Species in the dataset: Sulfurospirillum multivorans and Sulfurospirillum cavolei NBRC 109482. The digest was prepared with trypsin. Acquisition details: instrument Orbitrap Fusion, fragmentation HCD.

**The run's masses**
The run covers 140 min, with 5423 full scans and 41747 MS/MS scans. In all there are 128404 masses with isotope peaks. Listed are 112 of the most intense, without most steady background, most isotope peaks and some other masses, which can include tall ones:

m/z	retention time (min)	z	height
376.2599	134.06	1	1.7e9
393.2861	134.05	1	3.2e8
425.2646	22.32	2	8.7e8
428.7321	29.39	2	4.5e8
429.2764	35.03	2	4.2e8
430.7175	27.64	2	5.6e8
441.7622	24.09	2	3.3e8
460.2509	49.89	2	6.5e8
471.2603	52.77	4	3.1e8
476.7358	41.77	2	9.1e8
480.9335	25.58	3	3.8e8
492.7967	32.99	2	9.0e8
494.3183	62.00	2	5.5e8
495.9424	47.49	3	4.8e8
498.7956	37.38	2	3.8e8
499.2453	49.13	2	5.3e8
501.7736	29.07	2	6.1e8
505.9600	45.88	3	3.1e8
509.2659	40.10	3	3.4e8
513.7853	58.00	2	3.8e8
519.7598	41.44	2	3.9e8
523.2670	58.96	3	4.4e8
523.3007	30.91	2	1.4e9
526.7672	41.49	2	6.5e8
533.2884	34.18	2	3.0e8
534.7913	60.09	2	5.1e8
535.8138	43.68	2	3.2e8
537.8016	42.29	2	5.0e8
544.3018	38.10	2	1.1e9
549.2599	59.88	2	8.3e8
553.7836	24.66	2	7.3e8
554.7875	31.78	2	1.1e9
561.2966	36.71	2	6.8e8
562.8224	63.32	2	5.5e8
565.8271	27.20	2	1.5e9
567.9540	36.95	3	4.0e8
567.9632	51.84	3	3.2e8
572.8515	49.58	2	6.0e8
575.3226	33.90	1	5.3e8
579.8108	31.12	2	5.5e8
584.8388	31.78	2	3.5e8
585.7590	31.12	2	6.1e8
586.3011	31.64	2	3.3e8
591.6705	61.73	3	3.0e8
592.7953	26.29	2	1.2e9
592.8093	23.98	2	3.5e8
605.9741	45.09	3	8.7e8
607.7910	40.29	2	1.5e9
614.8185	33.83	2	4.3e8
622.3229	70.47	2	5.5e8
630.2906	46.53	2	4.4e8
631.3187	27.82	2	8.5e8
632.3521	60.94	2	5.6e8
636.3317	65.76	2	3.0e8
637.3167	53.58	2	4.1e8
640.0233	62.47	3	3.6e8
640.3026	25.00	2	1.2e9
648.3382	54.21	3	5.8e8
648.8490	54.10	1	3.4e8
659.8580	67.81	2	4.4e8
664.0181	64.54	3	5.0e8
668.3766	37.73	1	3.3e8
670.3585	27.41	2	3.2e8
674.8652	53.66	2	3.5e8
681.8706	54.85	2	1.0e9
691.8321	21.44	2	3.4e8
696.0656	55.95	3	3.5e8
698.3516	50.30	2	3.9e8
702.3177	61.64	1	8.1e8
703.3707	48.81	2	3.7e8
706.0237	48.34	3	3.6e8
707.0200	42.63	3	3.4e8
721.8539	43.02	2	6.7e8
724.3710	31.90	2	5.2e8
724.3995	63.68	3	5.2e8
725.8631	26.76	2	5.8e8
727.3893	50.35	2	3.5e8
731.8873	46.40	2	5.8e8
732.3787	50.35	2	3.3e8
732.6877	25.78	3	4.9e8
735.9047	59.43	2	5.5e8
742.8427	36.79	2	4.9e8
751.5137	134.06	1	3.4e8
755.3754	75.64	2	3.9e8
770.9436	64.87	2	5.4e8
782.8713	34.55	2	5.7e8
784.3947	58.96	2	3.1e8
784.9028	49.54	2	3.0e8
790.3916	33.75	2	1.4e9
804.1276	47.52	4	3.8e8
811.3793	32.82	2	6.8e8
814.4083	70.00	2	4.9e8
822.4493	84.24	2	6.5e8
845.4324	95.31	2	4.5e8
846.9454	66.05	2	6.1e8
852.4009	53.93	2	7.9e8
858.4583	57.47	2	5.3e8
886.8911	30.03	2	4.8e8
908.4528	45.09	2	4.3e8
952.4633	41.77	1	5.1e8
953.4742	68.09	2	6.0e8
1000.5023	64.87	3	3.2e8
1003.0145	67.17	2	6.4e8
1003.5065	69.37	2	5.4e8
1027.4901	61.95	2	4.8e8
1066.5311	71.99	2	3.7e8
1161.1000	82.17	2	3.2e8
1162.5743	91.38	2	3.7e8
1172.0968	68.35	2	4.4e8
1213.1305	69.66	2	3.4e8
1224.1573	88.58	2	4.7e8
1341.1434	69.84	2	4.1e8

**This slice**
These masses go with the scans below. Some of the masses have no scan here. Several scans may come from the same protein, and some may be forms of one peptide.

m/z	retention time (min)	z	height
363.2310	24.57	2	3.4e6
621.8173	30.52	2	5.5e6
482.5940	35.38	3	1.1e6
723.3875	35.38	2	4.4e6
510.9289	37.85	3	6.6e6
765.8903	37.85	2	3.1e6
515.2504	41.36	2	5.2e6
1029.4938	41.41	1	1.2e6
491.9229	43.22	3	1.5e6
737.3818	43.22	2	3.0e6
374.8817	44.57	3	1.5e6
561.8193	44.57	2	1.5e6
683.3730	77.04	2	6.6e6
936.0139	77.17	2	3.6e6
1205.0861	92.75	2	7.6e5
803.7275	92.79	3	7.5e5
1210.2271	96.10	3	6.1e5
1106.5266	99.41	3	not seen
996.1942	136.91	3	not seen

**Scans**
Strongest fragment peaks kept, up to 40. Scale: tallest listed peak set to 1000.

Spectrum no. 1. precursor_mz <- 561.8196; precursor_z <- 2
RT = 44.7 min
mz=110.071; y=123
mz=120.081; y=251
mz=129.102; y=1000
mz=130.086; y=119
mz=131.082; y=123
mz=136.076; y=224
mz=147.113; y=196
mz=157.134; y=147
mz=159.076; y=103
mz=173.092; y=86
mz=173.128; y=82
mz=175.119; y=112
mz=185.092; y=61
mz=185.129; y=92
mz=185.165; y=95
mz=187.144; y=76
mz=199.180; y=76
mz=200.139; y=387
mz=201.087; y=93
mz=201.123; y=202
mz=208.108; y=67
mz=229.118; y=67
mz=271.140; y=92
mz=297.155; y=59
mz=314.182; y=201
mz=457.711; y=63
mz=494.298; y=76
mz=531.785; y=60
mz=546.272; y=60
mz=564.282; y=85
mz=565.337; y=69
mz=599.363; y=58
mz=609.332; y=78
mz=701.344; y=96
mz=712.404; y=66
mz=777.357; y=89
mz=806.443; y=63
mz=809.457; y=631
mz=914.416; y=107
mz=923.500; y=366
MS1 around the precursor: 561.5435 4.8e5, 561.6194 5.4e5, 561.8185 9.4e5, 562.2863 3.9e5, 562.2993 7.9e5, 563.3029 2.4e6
Peaks accounted for:
147.113 y1 +K
494.298 y4 +TFV
565.337 y5 +A
712.404 y6 +F
809.457 y7 +P
923.500 y8 +N
200.139 b2 +AK
314.182 b3 +N
129.102 y1-H2O
130.086 y1-NH3
297.155 b3-NH3
271.140 b5-NH3 2+
173.092 internal AT
564.282 internal PFATF
120.081 immonium F
Best hit: AKNPFATFVK
Estimated probability: 0.99
Source protein: Methyltransferase (SMUL_2098, A0AA86DYL3)

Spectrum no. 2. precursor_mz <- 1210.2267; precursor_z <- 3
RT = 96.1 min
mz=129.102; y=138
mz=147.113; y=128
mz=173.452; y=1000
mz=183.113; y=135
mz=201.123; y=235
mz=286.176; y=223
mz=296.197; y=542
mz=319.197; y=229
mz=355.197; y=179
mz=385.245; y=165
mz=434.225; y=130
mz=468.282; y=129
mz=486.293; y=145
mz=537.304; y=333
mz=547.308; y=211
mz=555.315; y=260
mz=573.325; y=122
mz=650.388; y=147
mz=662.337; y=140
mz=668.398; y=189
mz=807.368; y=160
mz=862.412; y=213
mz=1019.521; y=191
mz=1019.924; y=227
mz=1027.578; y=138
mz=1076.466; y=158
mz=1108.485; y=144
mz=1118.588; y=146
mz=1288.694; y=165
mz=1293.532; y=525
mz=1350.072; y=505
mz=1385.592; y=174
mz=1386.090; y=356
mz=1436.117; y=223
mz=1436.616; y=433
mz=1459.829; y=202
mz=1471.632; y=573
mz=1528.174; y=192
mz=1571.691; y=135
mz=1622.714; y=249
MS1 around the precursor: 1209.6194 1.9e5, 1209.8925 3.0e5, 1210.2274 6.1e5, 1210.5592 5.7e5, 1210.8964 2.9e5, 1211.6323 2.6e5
Peaks accounted for:
147.113 y1 +K
319.197 y3 +AT
434.225 y4 +D
547.308 y5 +L
662.337 y6 +D
862.412 y8 +AE
1108.485 y10 +MD
1019.924 y19 2+
1076.466 y20 2+ +L
1293.532 y24 2+
1350.072 y25 2+ +I
1385.592 y26 2+ +A
1436.117 y27 2+ +T
1471.632 y28 2+ +A
1528.174 y29 2+ +I
1571.691 y30 2+ +S
201.123 b2 +VT
385.245 b4 +IA
486.293 b5 +T
573.325 b6 +S
129.102 y1-H2O
183.113 b2-H2O
296.197 b3-H2O
468.282 b5-H2O
555.315 b6-H2O
668.398 b7-H2O
286.176 internal TIA
1386.090 y26 2+ 13C
1436.616 y27 2+ 13C
Best hit: VTIATSIATAIGDMMLGGEGDEKEEMDAEDLDATK as its M+1 isotope
Estimated probability: 0.99
Source protein: Flagellar motor switch protein FliN (SMUL_0383, A0AA86DYI2)

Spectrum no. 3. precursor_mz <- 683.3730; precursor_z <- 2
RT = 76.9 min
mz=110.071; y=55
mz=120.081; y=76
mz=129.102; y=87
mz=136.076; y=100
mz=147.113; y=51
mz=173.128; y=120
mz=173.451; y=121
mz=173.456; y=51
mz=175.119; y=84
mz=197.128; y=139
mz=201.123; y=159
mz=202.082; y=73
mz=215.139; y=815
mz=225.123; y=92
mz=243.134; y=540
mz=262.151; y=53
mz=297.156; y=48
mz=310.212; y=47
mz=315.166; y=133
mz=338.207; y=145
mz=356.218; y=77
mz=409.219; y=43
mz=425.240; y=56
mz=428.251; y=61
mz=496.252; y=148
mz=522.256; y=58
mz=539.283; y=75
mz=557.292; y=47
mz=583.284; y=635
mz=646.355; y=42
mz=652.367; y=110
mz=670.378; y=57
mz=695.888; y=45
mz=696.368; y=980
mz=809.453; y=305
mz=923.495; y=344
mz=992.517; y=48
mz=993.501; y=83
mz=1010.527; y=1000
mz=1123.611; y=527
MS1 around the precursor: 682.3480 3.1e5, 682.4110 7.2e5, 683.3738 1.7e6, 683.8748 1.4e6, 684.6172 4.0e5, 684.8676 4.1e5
Peaks accounted for:
175.119 y1 +R
262.151 y2 +S
409.219 y3 +F
496.252 y4 +S
583.284 y5 +S
696.368 y6 +L
809.453 y7 +I
923.495 y8 +N
1010.527 y9 +S
1123.611 y10 +I
243.134 b2 +EI
356.218 b3 +I
557.292 b5 +SN
670.378 b6 +I
992.517 y9-H2O
993.501 y9-NH3
225.123 b2-H2O
338.207 b3-H2O
425.240 b4-H2O
539.283 b5-H2O
652.367 b6-H2O
215.139 a2
173.128 internal IS-CO
201.123 internal IS
202.082 internal SN
297.156 internal ISN-H2O
315.166 internal ISN
428.251 internal IISN
120.081 immonium F
Best hit: EIISNILSSFSR
Estimated probability: 0.99
Source protein: Flagellar motor switch protein FliN (SMUL_0383, A0AA86DYI2)

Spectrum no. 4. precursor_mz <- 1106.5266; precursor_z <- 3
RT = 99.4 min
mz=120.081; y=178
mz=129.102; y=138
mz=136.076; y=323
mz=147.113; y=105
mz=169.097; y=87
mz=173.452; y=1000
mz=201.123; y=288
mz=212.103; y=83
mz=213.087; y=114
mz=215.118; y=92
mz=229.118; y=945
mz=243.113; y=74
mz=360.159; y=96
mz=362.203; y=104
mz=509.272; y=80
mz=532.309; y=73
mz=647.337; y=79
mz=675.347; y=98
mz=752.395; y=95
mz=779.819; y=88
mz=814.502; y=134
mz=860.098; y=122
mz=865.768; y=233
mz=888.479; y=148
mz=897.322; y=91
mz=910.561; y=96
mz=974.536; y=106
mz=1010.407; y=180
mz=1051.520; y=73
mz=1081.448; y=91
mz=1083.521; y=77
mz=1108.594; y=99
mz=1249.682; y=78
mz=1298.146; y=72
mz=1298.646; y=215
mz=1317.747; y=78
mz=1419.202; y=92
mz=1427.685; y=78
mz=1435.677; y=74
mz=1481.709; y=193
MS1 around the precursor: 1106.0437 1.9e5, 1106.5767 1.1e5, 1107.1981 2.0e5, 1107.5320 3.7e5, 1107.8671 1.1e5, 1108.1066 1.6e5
Peaks accounted for: none
Best hit: unassigned

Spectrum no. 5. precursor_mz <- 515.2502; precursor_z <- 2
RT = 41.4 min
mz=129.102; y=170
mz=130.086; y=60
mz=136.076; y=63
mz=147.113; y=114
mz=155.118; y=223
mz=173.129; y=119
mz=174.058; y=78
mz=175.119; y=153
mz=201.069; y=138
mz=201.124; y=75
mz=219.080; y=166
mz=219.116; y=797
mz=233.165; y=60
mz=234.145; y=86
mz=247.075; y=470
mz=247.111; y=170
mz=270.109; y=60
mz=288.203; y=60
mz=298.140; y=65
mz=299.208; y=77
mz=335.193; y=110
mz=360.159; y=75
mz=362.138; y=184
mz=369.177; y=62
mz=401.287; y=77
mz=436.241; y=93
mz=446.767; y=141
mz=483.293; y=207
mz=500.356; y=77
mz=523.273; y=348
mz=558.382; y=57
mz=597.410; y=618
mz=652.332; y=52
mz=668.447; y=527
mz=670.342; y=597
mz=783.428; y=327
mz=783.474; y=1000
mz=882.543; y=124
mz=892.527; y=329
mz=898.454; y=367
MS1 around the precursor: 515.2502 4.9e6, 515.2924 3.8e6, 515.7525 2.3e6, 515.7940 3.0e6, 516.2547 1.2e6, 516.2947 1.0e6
Peaks accounted for:
147.113 y1 +K
234.145 y2 +S
335.193 y3 +T
436.241 y4 +T
523.273 y5 +S
670.342 y6 +F
783.428 y7 +I
898.454 y8 +D
247.075 b2 +MD
360.159 b3 +I
129.102 y1-H2O
130.086 y1-NH3
652.332 y6-H2O
219.080 a2
Best hit: MDIFSTTSK
Estimated probability: 0.99
Source protein: Flagellar protein FlaG (flaG, A0AA86ALF0)

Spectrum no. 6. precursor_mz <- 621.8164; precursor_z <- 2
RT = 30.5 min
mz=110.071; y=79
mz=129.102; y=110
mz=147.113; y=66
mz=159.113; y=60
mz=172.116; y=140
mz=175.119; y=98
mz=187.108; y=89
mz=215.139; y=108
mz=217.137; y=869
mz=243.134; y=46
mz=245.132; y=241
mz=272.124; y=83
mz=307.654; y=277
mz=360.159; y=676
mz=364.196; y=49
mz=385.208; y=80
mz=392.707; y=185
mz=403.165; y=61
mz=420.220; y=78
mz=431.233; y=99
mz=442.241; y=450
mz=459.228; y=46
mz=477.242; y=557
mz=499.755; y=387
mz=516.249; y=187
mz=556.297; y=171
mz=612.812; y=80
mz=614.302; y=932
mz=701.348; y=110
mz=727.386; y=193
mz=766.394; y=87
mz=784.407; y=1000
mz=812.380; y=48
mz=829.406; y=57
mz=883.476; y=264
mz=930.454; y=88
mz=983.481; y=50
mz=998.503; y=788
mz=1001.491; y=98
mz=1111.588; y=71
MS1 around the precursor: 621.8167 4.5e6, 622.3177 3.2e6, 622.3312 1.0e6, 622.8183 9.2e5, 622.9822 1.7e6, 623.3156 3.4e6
Peaks accounted for:
175.119 y1 +R
420.220 y4 +STG
477.242 y5 +G
614.302 y6 +H
307.654 y6 2+
727.386 y7 +I
364.196 y7 2+
784.407 y8 +G
392.707 y8 2+
883.476 y9 +V
442.241 y9 2+
998.503 y10 +N(deam)
499.755 y10 2+
1111.588 y11 +I
556.297 y11 2+
245.132 b2 +MI
360.159 b3 +N(deam)
459.228 b4 +V
516.249 b5 +G
766.394 b7 +IH
217.137 a2
431.233 a4
612.812 precursor-H2O 2+
272.124 internal N(deam)VG
385.208 internal IN(deam)VG
110.071 immonium H
Best hit: MIN(deam)VGIHGSTGR
Estimated probability: 0.99
Source protein: 4-hydroxy-tetrahydrodipicolinate reductase (dapB, A0A2D3WII7)

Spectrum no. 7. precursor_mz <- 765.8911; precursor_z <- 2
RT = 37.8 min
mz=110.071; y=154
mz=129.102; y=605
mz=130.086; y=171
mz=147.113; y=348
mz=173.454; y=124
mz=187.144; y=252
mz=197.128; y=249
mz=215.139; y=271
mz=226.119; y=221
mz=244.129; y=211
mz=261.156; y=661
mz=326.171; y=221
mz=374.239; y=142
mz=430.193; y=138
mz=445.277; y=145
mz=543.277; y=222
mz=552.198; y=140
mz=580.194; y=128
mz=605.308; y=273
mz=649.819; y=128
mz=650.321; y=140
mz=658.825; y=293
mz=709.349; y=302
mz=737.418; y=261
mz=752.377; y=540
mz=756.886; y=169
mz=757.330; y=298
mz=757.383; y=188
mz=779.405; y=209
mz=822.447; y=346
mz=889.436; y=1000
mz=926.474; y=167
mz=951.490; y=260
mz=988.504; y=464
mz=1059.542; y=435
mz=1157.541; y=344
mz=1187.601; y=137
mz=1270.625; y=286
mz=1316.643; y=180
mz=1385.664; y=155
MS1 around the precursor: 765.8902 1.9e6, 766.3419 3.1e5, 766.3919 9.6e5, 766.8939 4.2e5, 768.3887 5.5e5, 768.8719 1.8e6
Peaks accounted for:
147.113 y1 +K
261.156 y2 +N
374.239 y3 +L
445.277 y4 +A
605.308 y5 +C(cam)
752.377 y6 +F
889.436 y7 +H
988.504 y8 +V
1059.542 y9 +A
1187.601 y10 +Q
1316.643 y11 +E
658.825 y11 2+
709.349 y12 2+ +T
215.139 b2 +LT
543.277 b5 +EQA
779.405 b7 +VH
926.474 b8 +F
1157.541 b10 +C(cam)A
1270.625 b11 +L
129.102 y1-H2O
130.086 y1-NH3
244.129 y2-NH3
649.819 y11-H2O 2+
197.128 b2-H2O
326.171 b3-H2O
187.144 a2
756.886 precursor-H2O 2+
757.383 precursor-NH3 2+
430.193 internal TEQA
110.071 immonium H
650.321 y11-H2O 2+ 13C
Best hit: LTEQAVHFC(cam)ALNK
Estimated probability: 0.99
Source protein: Methyltransferase (SMUL_2098, A0AA86DYL3)

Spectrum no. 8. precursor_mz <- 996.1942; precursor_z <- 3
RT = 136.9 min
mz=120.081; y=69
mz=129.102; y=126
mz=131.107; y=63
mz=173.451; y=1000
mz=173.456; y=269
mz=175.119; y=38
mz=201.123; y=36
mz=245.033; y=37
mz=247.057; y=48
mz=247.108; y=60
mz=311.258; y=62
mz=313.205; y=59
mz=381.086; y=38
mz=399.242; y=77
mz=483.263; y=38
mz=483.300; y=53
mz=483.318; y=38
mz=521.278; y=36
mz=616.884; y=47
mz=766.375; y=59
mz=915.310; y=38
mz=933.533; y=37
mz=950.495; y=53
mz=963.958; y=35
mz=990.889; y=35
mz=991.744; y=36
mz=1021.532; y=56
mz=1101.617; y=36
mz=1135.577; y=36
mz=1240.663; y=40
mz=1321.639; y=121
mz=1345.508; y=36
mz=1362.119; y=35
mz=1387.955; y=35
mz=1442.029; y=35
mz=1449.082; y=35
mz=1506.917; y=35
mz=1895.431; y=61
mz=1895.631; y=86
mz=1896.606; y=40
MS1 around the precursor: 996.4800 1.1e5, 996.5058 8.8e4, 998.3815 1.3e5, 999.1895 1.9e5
Peaks accounted for: none
Best hit: unassigned

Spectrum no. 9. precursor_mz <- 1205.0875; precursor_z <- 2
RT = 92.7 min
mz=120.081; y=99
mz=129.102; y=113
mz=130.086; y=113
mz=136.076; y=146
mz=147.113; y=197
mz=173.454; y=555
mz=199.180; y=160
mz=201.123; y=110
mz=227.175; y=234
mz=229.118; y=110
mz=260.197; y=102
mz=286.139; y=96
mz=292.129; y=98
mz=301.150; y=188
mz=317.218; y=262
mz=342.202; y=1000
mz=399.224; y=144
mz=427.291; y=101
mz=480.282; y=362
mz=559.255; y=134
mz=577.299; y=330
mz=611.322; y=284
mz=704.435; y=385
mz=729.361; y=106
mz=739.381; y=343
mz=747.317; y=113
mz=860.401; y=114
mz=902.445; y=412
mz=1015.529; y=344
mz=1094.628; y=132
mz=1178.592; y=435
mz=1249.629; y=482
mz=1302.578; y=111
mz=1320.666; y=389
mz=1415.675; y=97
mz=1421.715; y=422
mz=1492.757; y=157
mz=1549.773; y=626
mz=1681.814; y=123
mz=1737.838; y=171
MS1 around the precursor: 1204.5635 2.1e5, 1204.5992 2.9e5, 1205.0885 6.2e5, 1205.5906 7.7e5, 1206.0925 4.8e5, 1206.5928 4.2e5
Peaks accounted for:
147.113 y1 +K
260.197 y2 +I
317.218 y3 +G
480.282 y4 +Y
611.322 y5 +M
739.381 y6 +Q
902.445 y7 +Y
1015.529 y8 +L
1178.592 y9 +Y
1249.629 y10 +A
1320.666 y11 +A
1421.715 y12 +T
1492.757 y13 +A
1549.773 y14 +G
1737.838 y16 +GM
227.175 b2 +IL
342.202 b3 +D
729.361 b7
860.401 b8 +M
129.102 y1-H2O
130.086 y1-NH3
199.180 a2
201.123 internal LD-CO
229.118 internal LD
286.139 internal DLG
292.129 internal YQ
301.150 internal GATA
399.224 internal LDLG
136.076 immonium Y
Best hit: ILDLGC(cam)GMGATAAYLYQMYGIK
Estimated probability: 0.99
Source protein: Methyltransferase (SMUL_2098, A0AA86DYL3)

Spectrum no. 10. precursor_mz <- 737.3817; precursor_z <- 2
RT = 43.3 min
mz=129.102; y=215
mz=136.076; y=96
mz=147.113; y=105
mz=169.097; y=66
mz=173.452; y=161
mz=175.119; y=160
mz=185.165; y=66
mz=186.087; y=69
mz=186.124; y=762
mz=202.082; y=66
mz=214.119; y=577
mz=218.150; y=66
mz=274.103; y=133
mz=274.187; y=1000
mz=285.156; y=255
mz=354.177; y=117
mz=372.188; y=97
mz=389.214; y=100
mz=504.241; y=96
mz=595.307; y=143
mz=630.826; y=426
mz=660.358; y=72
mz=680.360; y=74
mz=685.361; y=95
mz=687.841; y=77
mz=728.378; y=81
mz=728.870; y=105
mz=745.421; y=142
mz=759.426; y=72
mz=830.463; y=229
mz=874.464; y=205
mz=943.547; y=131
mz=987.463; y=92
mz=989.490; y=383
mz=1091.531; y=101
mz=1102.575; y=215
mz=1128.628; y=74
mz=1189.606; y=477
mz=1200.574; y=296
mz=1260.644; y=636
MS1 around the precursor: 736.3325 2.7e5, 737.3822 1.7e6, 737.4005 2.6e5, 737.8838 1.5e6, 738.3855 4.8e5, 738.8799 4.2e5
Peaks accounted for:
175.119 y1 +R
274.187 y2 +V
389.214 y3 +D
504.241 y4 +D
745.421 y6 +LK
874.464 y7 +E
989.490 y8 +D
1102.575 y9 +L
1189.606 y10 +S
595.307 y10 2+
1260.644 y11 +A
630.826 y11 2+
680.360 y12 2+ +V
214.119 b2 +NV
285.156 b3 +A
372.188 b4 +S
1200.574 b11
354.177 b4-H2O
186.124 a2
728.378 precursor-H2O 2+
728.870 precursor-NH3 2+
Best hit: NVASLDELKDDVR
Estimated probability: 0.99
Source protein: Membrane protein (SMUL_1084, A0AA86AKB8)

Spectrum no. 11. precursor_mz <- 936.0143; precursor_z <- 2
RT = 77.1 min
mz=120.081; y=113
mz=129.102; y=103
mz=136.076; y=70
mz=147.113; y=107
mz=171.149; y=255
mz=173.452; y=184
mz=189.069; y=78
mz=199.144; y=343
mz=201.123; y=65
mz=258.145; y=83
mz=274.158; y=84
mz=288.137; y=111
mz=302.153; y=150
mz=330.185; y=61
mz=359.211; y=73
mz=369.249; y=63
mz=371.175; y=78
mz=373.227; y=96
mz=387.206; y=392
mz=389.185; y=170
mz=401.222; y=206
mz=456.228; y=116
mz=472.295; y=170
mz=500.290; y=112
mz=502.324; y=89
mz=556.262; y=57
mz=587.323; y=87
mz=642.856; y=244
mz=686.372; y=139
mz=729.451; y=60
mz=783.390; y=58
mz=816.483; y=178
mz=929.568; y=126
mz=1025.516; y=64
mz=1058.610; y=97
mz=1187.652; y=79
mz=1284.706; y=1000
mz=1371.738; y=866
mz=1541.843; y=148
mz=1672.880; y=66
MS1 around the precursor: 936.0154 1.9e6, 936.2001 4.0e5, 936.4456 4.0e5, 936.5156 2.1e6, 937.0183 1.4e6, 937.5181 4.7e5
Peaks accounted for:
147.113 y1 +K
502.324 y4 +ELI
729.451 y6 +NI
816.483 y7 +S
929.568 y8 +L
1058.610 y9 +E
1187.652 y10 +E
1284.706 y11 +P
642.856 y11 2+
1371.738 y12 +S
686.372 y12 2+
1541.843 y14 +GI
1672.880 y15 +M
199.144 b2 +VV
330.185 b3 +M
387.206 b4 +G
500.290 b5 +I
587.323 b6 +S
129.102 y1-H2O
171.149 a2
359.211 a4
472.295 a5
189.069 internal MG
201.123 internal IS
258.145 internal GIS
288.137 internal VMG
302.153 internal MGI
389.185 internal MGIS
401.222 internal VMGI
556.262 internal PEELS
Best hit: VVMGISPEELSNIELIK
Estimated probability: 0.99
Source protein: Flagellar motor switch protein FliN (SMUL_0383, A0AA86DYI2)

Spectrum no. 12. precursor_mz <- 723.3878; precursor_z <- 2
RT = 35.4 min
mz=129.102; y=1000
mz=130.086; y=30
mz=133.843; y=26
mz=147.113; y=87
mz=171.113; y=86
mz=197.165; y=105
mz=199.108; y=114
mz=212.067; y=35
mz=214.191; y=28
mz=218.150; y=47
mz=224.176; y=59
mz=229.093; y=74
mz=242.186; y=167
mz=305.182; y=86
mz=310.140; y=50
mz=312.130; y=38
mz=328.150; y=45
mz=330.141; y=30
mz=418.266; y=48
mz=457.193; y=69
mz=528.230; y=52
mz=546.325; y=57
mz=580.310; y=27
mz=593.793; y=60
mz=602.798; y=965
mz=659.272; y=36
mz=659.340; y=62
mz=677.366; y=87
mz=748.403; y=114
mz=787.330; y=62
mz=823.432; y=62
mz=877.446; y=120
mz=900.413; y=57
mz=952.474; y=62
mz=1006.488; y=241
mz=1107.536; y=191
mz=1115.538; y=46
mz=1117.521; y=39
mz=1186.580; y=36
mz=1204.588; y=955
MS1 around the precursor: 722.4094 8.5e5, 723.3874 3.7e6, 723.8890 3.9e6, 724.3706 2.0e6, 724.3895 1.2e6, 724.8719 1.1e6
Peaks accounted for:
147.113 y1 +K
218.150 y2 +A
305.182 y3 +S
418.266 y4 +L
546.325 y5 +Q
677.366 y6 +M
748.403 y7 +A
877.446 y8 +E
1006.488 y9 +E
1107.536 y10 +T
1204.588 y11 +P
602.798 y11 2+
659.340 y12 2+ +I
242.186 b2 +KI
129.102 y1-H2O
130.086 y1-NH3
1186.580 y11-H2O
593.793 y11-H2O 2+
224.176 b2-H2O
214.191 a2
171.113 internal PT-CO
199.108 internal PT
310.140 internal PTE-H2O
328.150 internal PTE
457.193 internal PTEE
528.230 internal PTEEA
659.272 internal PTEEAM
Best hit: KIPTEEAMQLSAK
Estimated probability: 0.99
Source protein: Flagellar protein FlaG (flaG, A0AA86ALF0)
Another precursor seems to contribute: NNTYEGSVATNFK, 2+, precursor 722.84. Ions: b2 229.093, b3 330.141, y5 580.310, y8 823.432, y9 952.474, y10 1115.538

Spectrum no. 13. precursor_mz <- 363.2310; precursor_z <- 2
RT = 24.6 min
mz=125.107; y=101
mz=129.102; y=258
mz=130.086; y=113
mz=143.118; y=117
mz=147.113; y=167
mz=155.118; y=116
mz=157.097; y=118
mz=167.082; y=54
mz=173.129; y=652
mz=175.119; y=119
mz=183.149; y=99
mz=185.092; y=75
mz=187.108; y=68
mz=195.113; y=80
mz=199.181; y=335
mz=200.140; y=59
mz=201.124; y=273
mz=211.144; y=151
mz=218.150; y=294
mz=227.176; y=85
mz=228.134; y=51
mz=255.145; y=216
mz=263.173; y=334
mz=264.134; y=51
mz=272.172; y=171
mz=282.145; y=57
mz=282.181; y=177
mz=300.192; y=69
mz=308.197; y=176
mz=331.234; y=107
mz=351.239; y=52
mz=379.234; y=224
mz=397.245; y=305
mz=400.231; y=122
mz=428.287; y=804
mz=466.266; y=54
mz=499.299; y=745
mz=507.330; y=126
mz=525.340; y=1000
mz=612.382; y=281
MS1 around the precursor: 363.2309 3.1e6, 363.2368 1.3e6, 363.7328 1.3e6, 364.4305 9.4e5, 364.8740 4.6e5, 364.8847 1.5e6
Peaks accounted for:
147.113 y1 +K
218.150 y2 +A
331.234 y3 +L
428.287 y4 +P
525.340 y5 +P
263.173 y5 2+
201.124 b2 +LS
129.102 y1-H2O
130.086 y1-NH3
200.140 y2-H2O
173.129 a2
157.097 internal SP-CO
167.082 internal SP-H2O
183.149 internal PL-CO
185.092 internal SP
195.113 internal PP
211.144 internal PL
264.134 internal SPP-H2O
282.145 internal SPP
282.181 internal PLA
308.197 internal PPL
379.234 internal PPLA
Best hit: LSPPLAK
Estimated probability: 0.99
Source protein: Flagellar motor switch protein FliN (SMUL_0383, A0AA86DYI2)

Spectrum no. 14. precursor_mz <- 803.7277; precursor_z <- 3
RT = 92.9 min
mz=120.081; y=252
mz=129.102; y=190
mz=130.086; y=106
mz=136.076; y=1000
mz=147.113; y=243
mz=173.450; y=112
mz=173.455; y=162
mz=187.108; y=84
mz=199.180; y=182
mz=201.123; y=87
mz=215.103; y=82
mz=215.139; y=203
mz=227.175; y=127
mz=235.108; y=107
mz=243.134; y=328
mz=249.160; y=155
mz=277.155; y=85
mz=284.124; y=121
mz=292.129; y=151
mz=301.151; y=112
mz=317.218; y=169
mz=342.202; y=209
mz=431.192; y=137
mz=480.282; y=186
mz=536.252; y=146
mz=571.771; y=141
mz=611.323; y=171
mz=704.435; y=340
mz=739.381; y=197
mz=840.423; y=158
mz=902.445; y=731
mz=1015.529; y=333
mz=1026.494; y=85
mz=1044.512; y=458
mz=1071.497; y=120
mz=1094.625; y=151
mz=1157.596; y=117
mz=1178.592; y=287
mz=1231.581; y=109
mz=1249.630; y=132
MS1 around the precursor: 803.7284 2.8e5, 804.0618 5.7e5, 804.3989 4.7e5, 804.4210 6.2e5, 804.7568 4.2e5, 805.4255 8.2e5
The same neutral mass as scan 9, at another charge and at about the same time. Recurring here: scan 9's y3, y4, y5, y6, y7, y8, y9 and y10.
Peaks accounted for:
147.113 y1 +K
317.218 y3 +GI
480.282 y4 +Y
611.323 y5 +M
739.381 y6 +Q
902.445 y7 +Y
1015.529 y8 +L
1178.592 y9 +Y
1249.630 y10 +A
227.175 b2 +IL
342.202 b3 +D
1231.581 b13
129.102 y1-H2O
130.086 y1-NH3
1071.497 b11-H2O
199.180 a2
235.108 internal AY
249.160 internal YL-CO
277.155 internal YL
292.129 internal YQ
301.151 internal GATA
536.252 internal LYQM
136.076 immonium Y
Best hit: ILDLGC(cam)GMGATAAYLYQMYGIK
Estimated probability: 0.99
Source protein: Methyltransferase (SMUL_2098, A0AA86DYL3)

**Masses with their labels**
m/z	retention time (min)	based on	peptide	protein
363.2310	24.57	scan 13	LSPPLAK	Flagellar motor switch protein FliN (A0AA86DYI2)
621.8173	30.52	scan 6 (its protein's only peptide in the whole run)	MIN(deam)VGIHGSTGR	dapB (rests on one peptide)
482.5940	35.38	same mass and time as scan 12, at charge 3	KIPTEEAMQLSAK	flaG
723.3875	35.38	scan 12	KIPTEEAMQLSAK	flaG
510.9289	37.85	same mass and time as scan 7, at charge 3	LTEQAVHFC(cam)ALNK	Methyltransferase (A0AA86DYL3)
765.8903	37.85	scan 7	LTEQAVHFC(cam)ALNK	Methyltransferase (A0AA86DYL3)
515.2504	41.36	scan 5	MDIFSTTSK	flaG
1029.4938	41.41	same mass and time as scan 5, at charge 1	MDIFSTTSK	flaG
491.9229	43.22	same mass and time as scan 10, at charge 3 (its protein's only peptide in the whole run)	NVASLDELKDDVR	Membrane protein (A0AA86AKB8) (rests on one peptide)
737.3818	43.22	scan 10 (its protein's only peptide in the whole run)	NVASLDELKDDVR	Membrane protein (A0AA86AKB8) (rests on one peptide)
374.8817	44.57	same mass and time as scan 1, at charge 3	AKNPFATFVK	Methyltransferase (A0AA86DYL3)
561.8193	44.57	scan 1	AKNPFATFVK	Methyltransferase (A0AA86DYL3)
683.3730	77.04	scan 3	EIISNILSSFSR	Flagellar motor switch protein FliN (A0AA86DYI2)
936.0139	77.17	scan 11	VVMGISPEELSNIELIK	Flagellar motor switch protein FliN (A0AA86DYI2)
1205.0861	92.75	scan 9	ILDLGC(cam)GMGATAAYLYQMYGIK	Methyltransferase (A0AA86DYL3)
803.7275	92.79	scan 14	ILDLGC(cam)GMGATAAYLYQMYGIK	Methyltransferase (A0AA86DYL3)
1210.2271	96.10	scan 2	VTIATSIATAIGDMMLGGEGDEKEEMDAEDLDATK as its M+1 isotope	Flagellar motor switch protein FliN (A0AA86DYI2)
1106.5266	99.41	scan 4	unknown	-
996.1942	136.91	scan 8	unknown	-

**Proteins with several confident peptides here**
- Scans 1, 7, 9 and 14: 3 peptides of Methyltransferase (SMUL_2098, A0AA86DYL3). These scans cover residues 24-36, 40-61 and 77-86 of its 243 residues.
- Scans 2, 3, 11 and 13: 4 peptides of Flagellar motor switch protein FliN (SMUL_0383, A0AA86DYI2). These scans cover residues 41-47, 62-108 and 193-209 of its 287 residues.
- Scans 5 and 12: 2 peptides of Flagellar protein FlaG (flaG, A0AA86ALF0). These scans cover residues 1-9 and 93-105 of its 118 residues.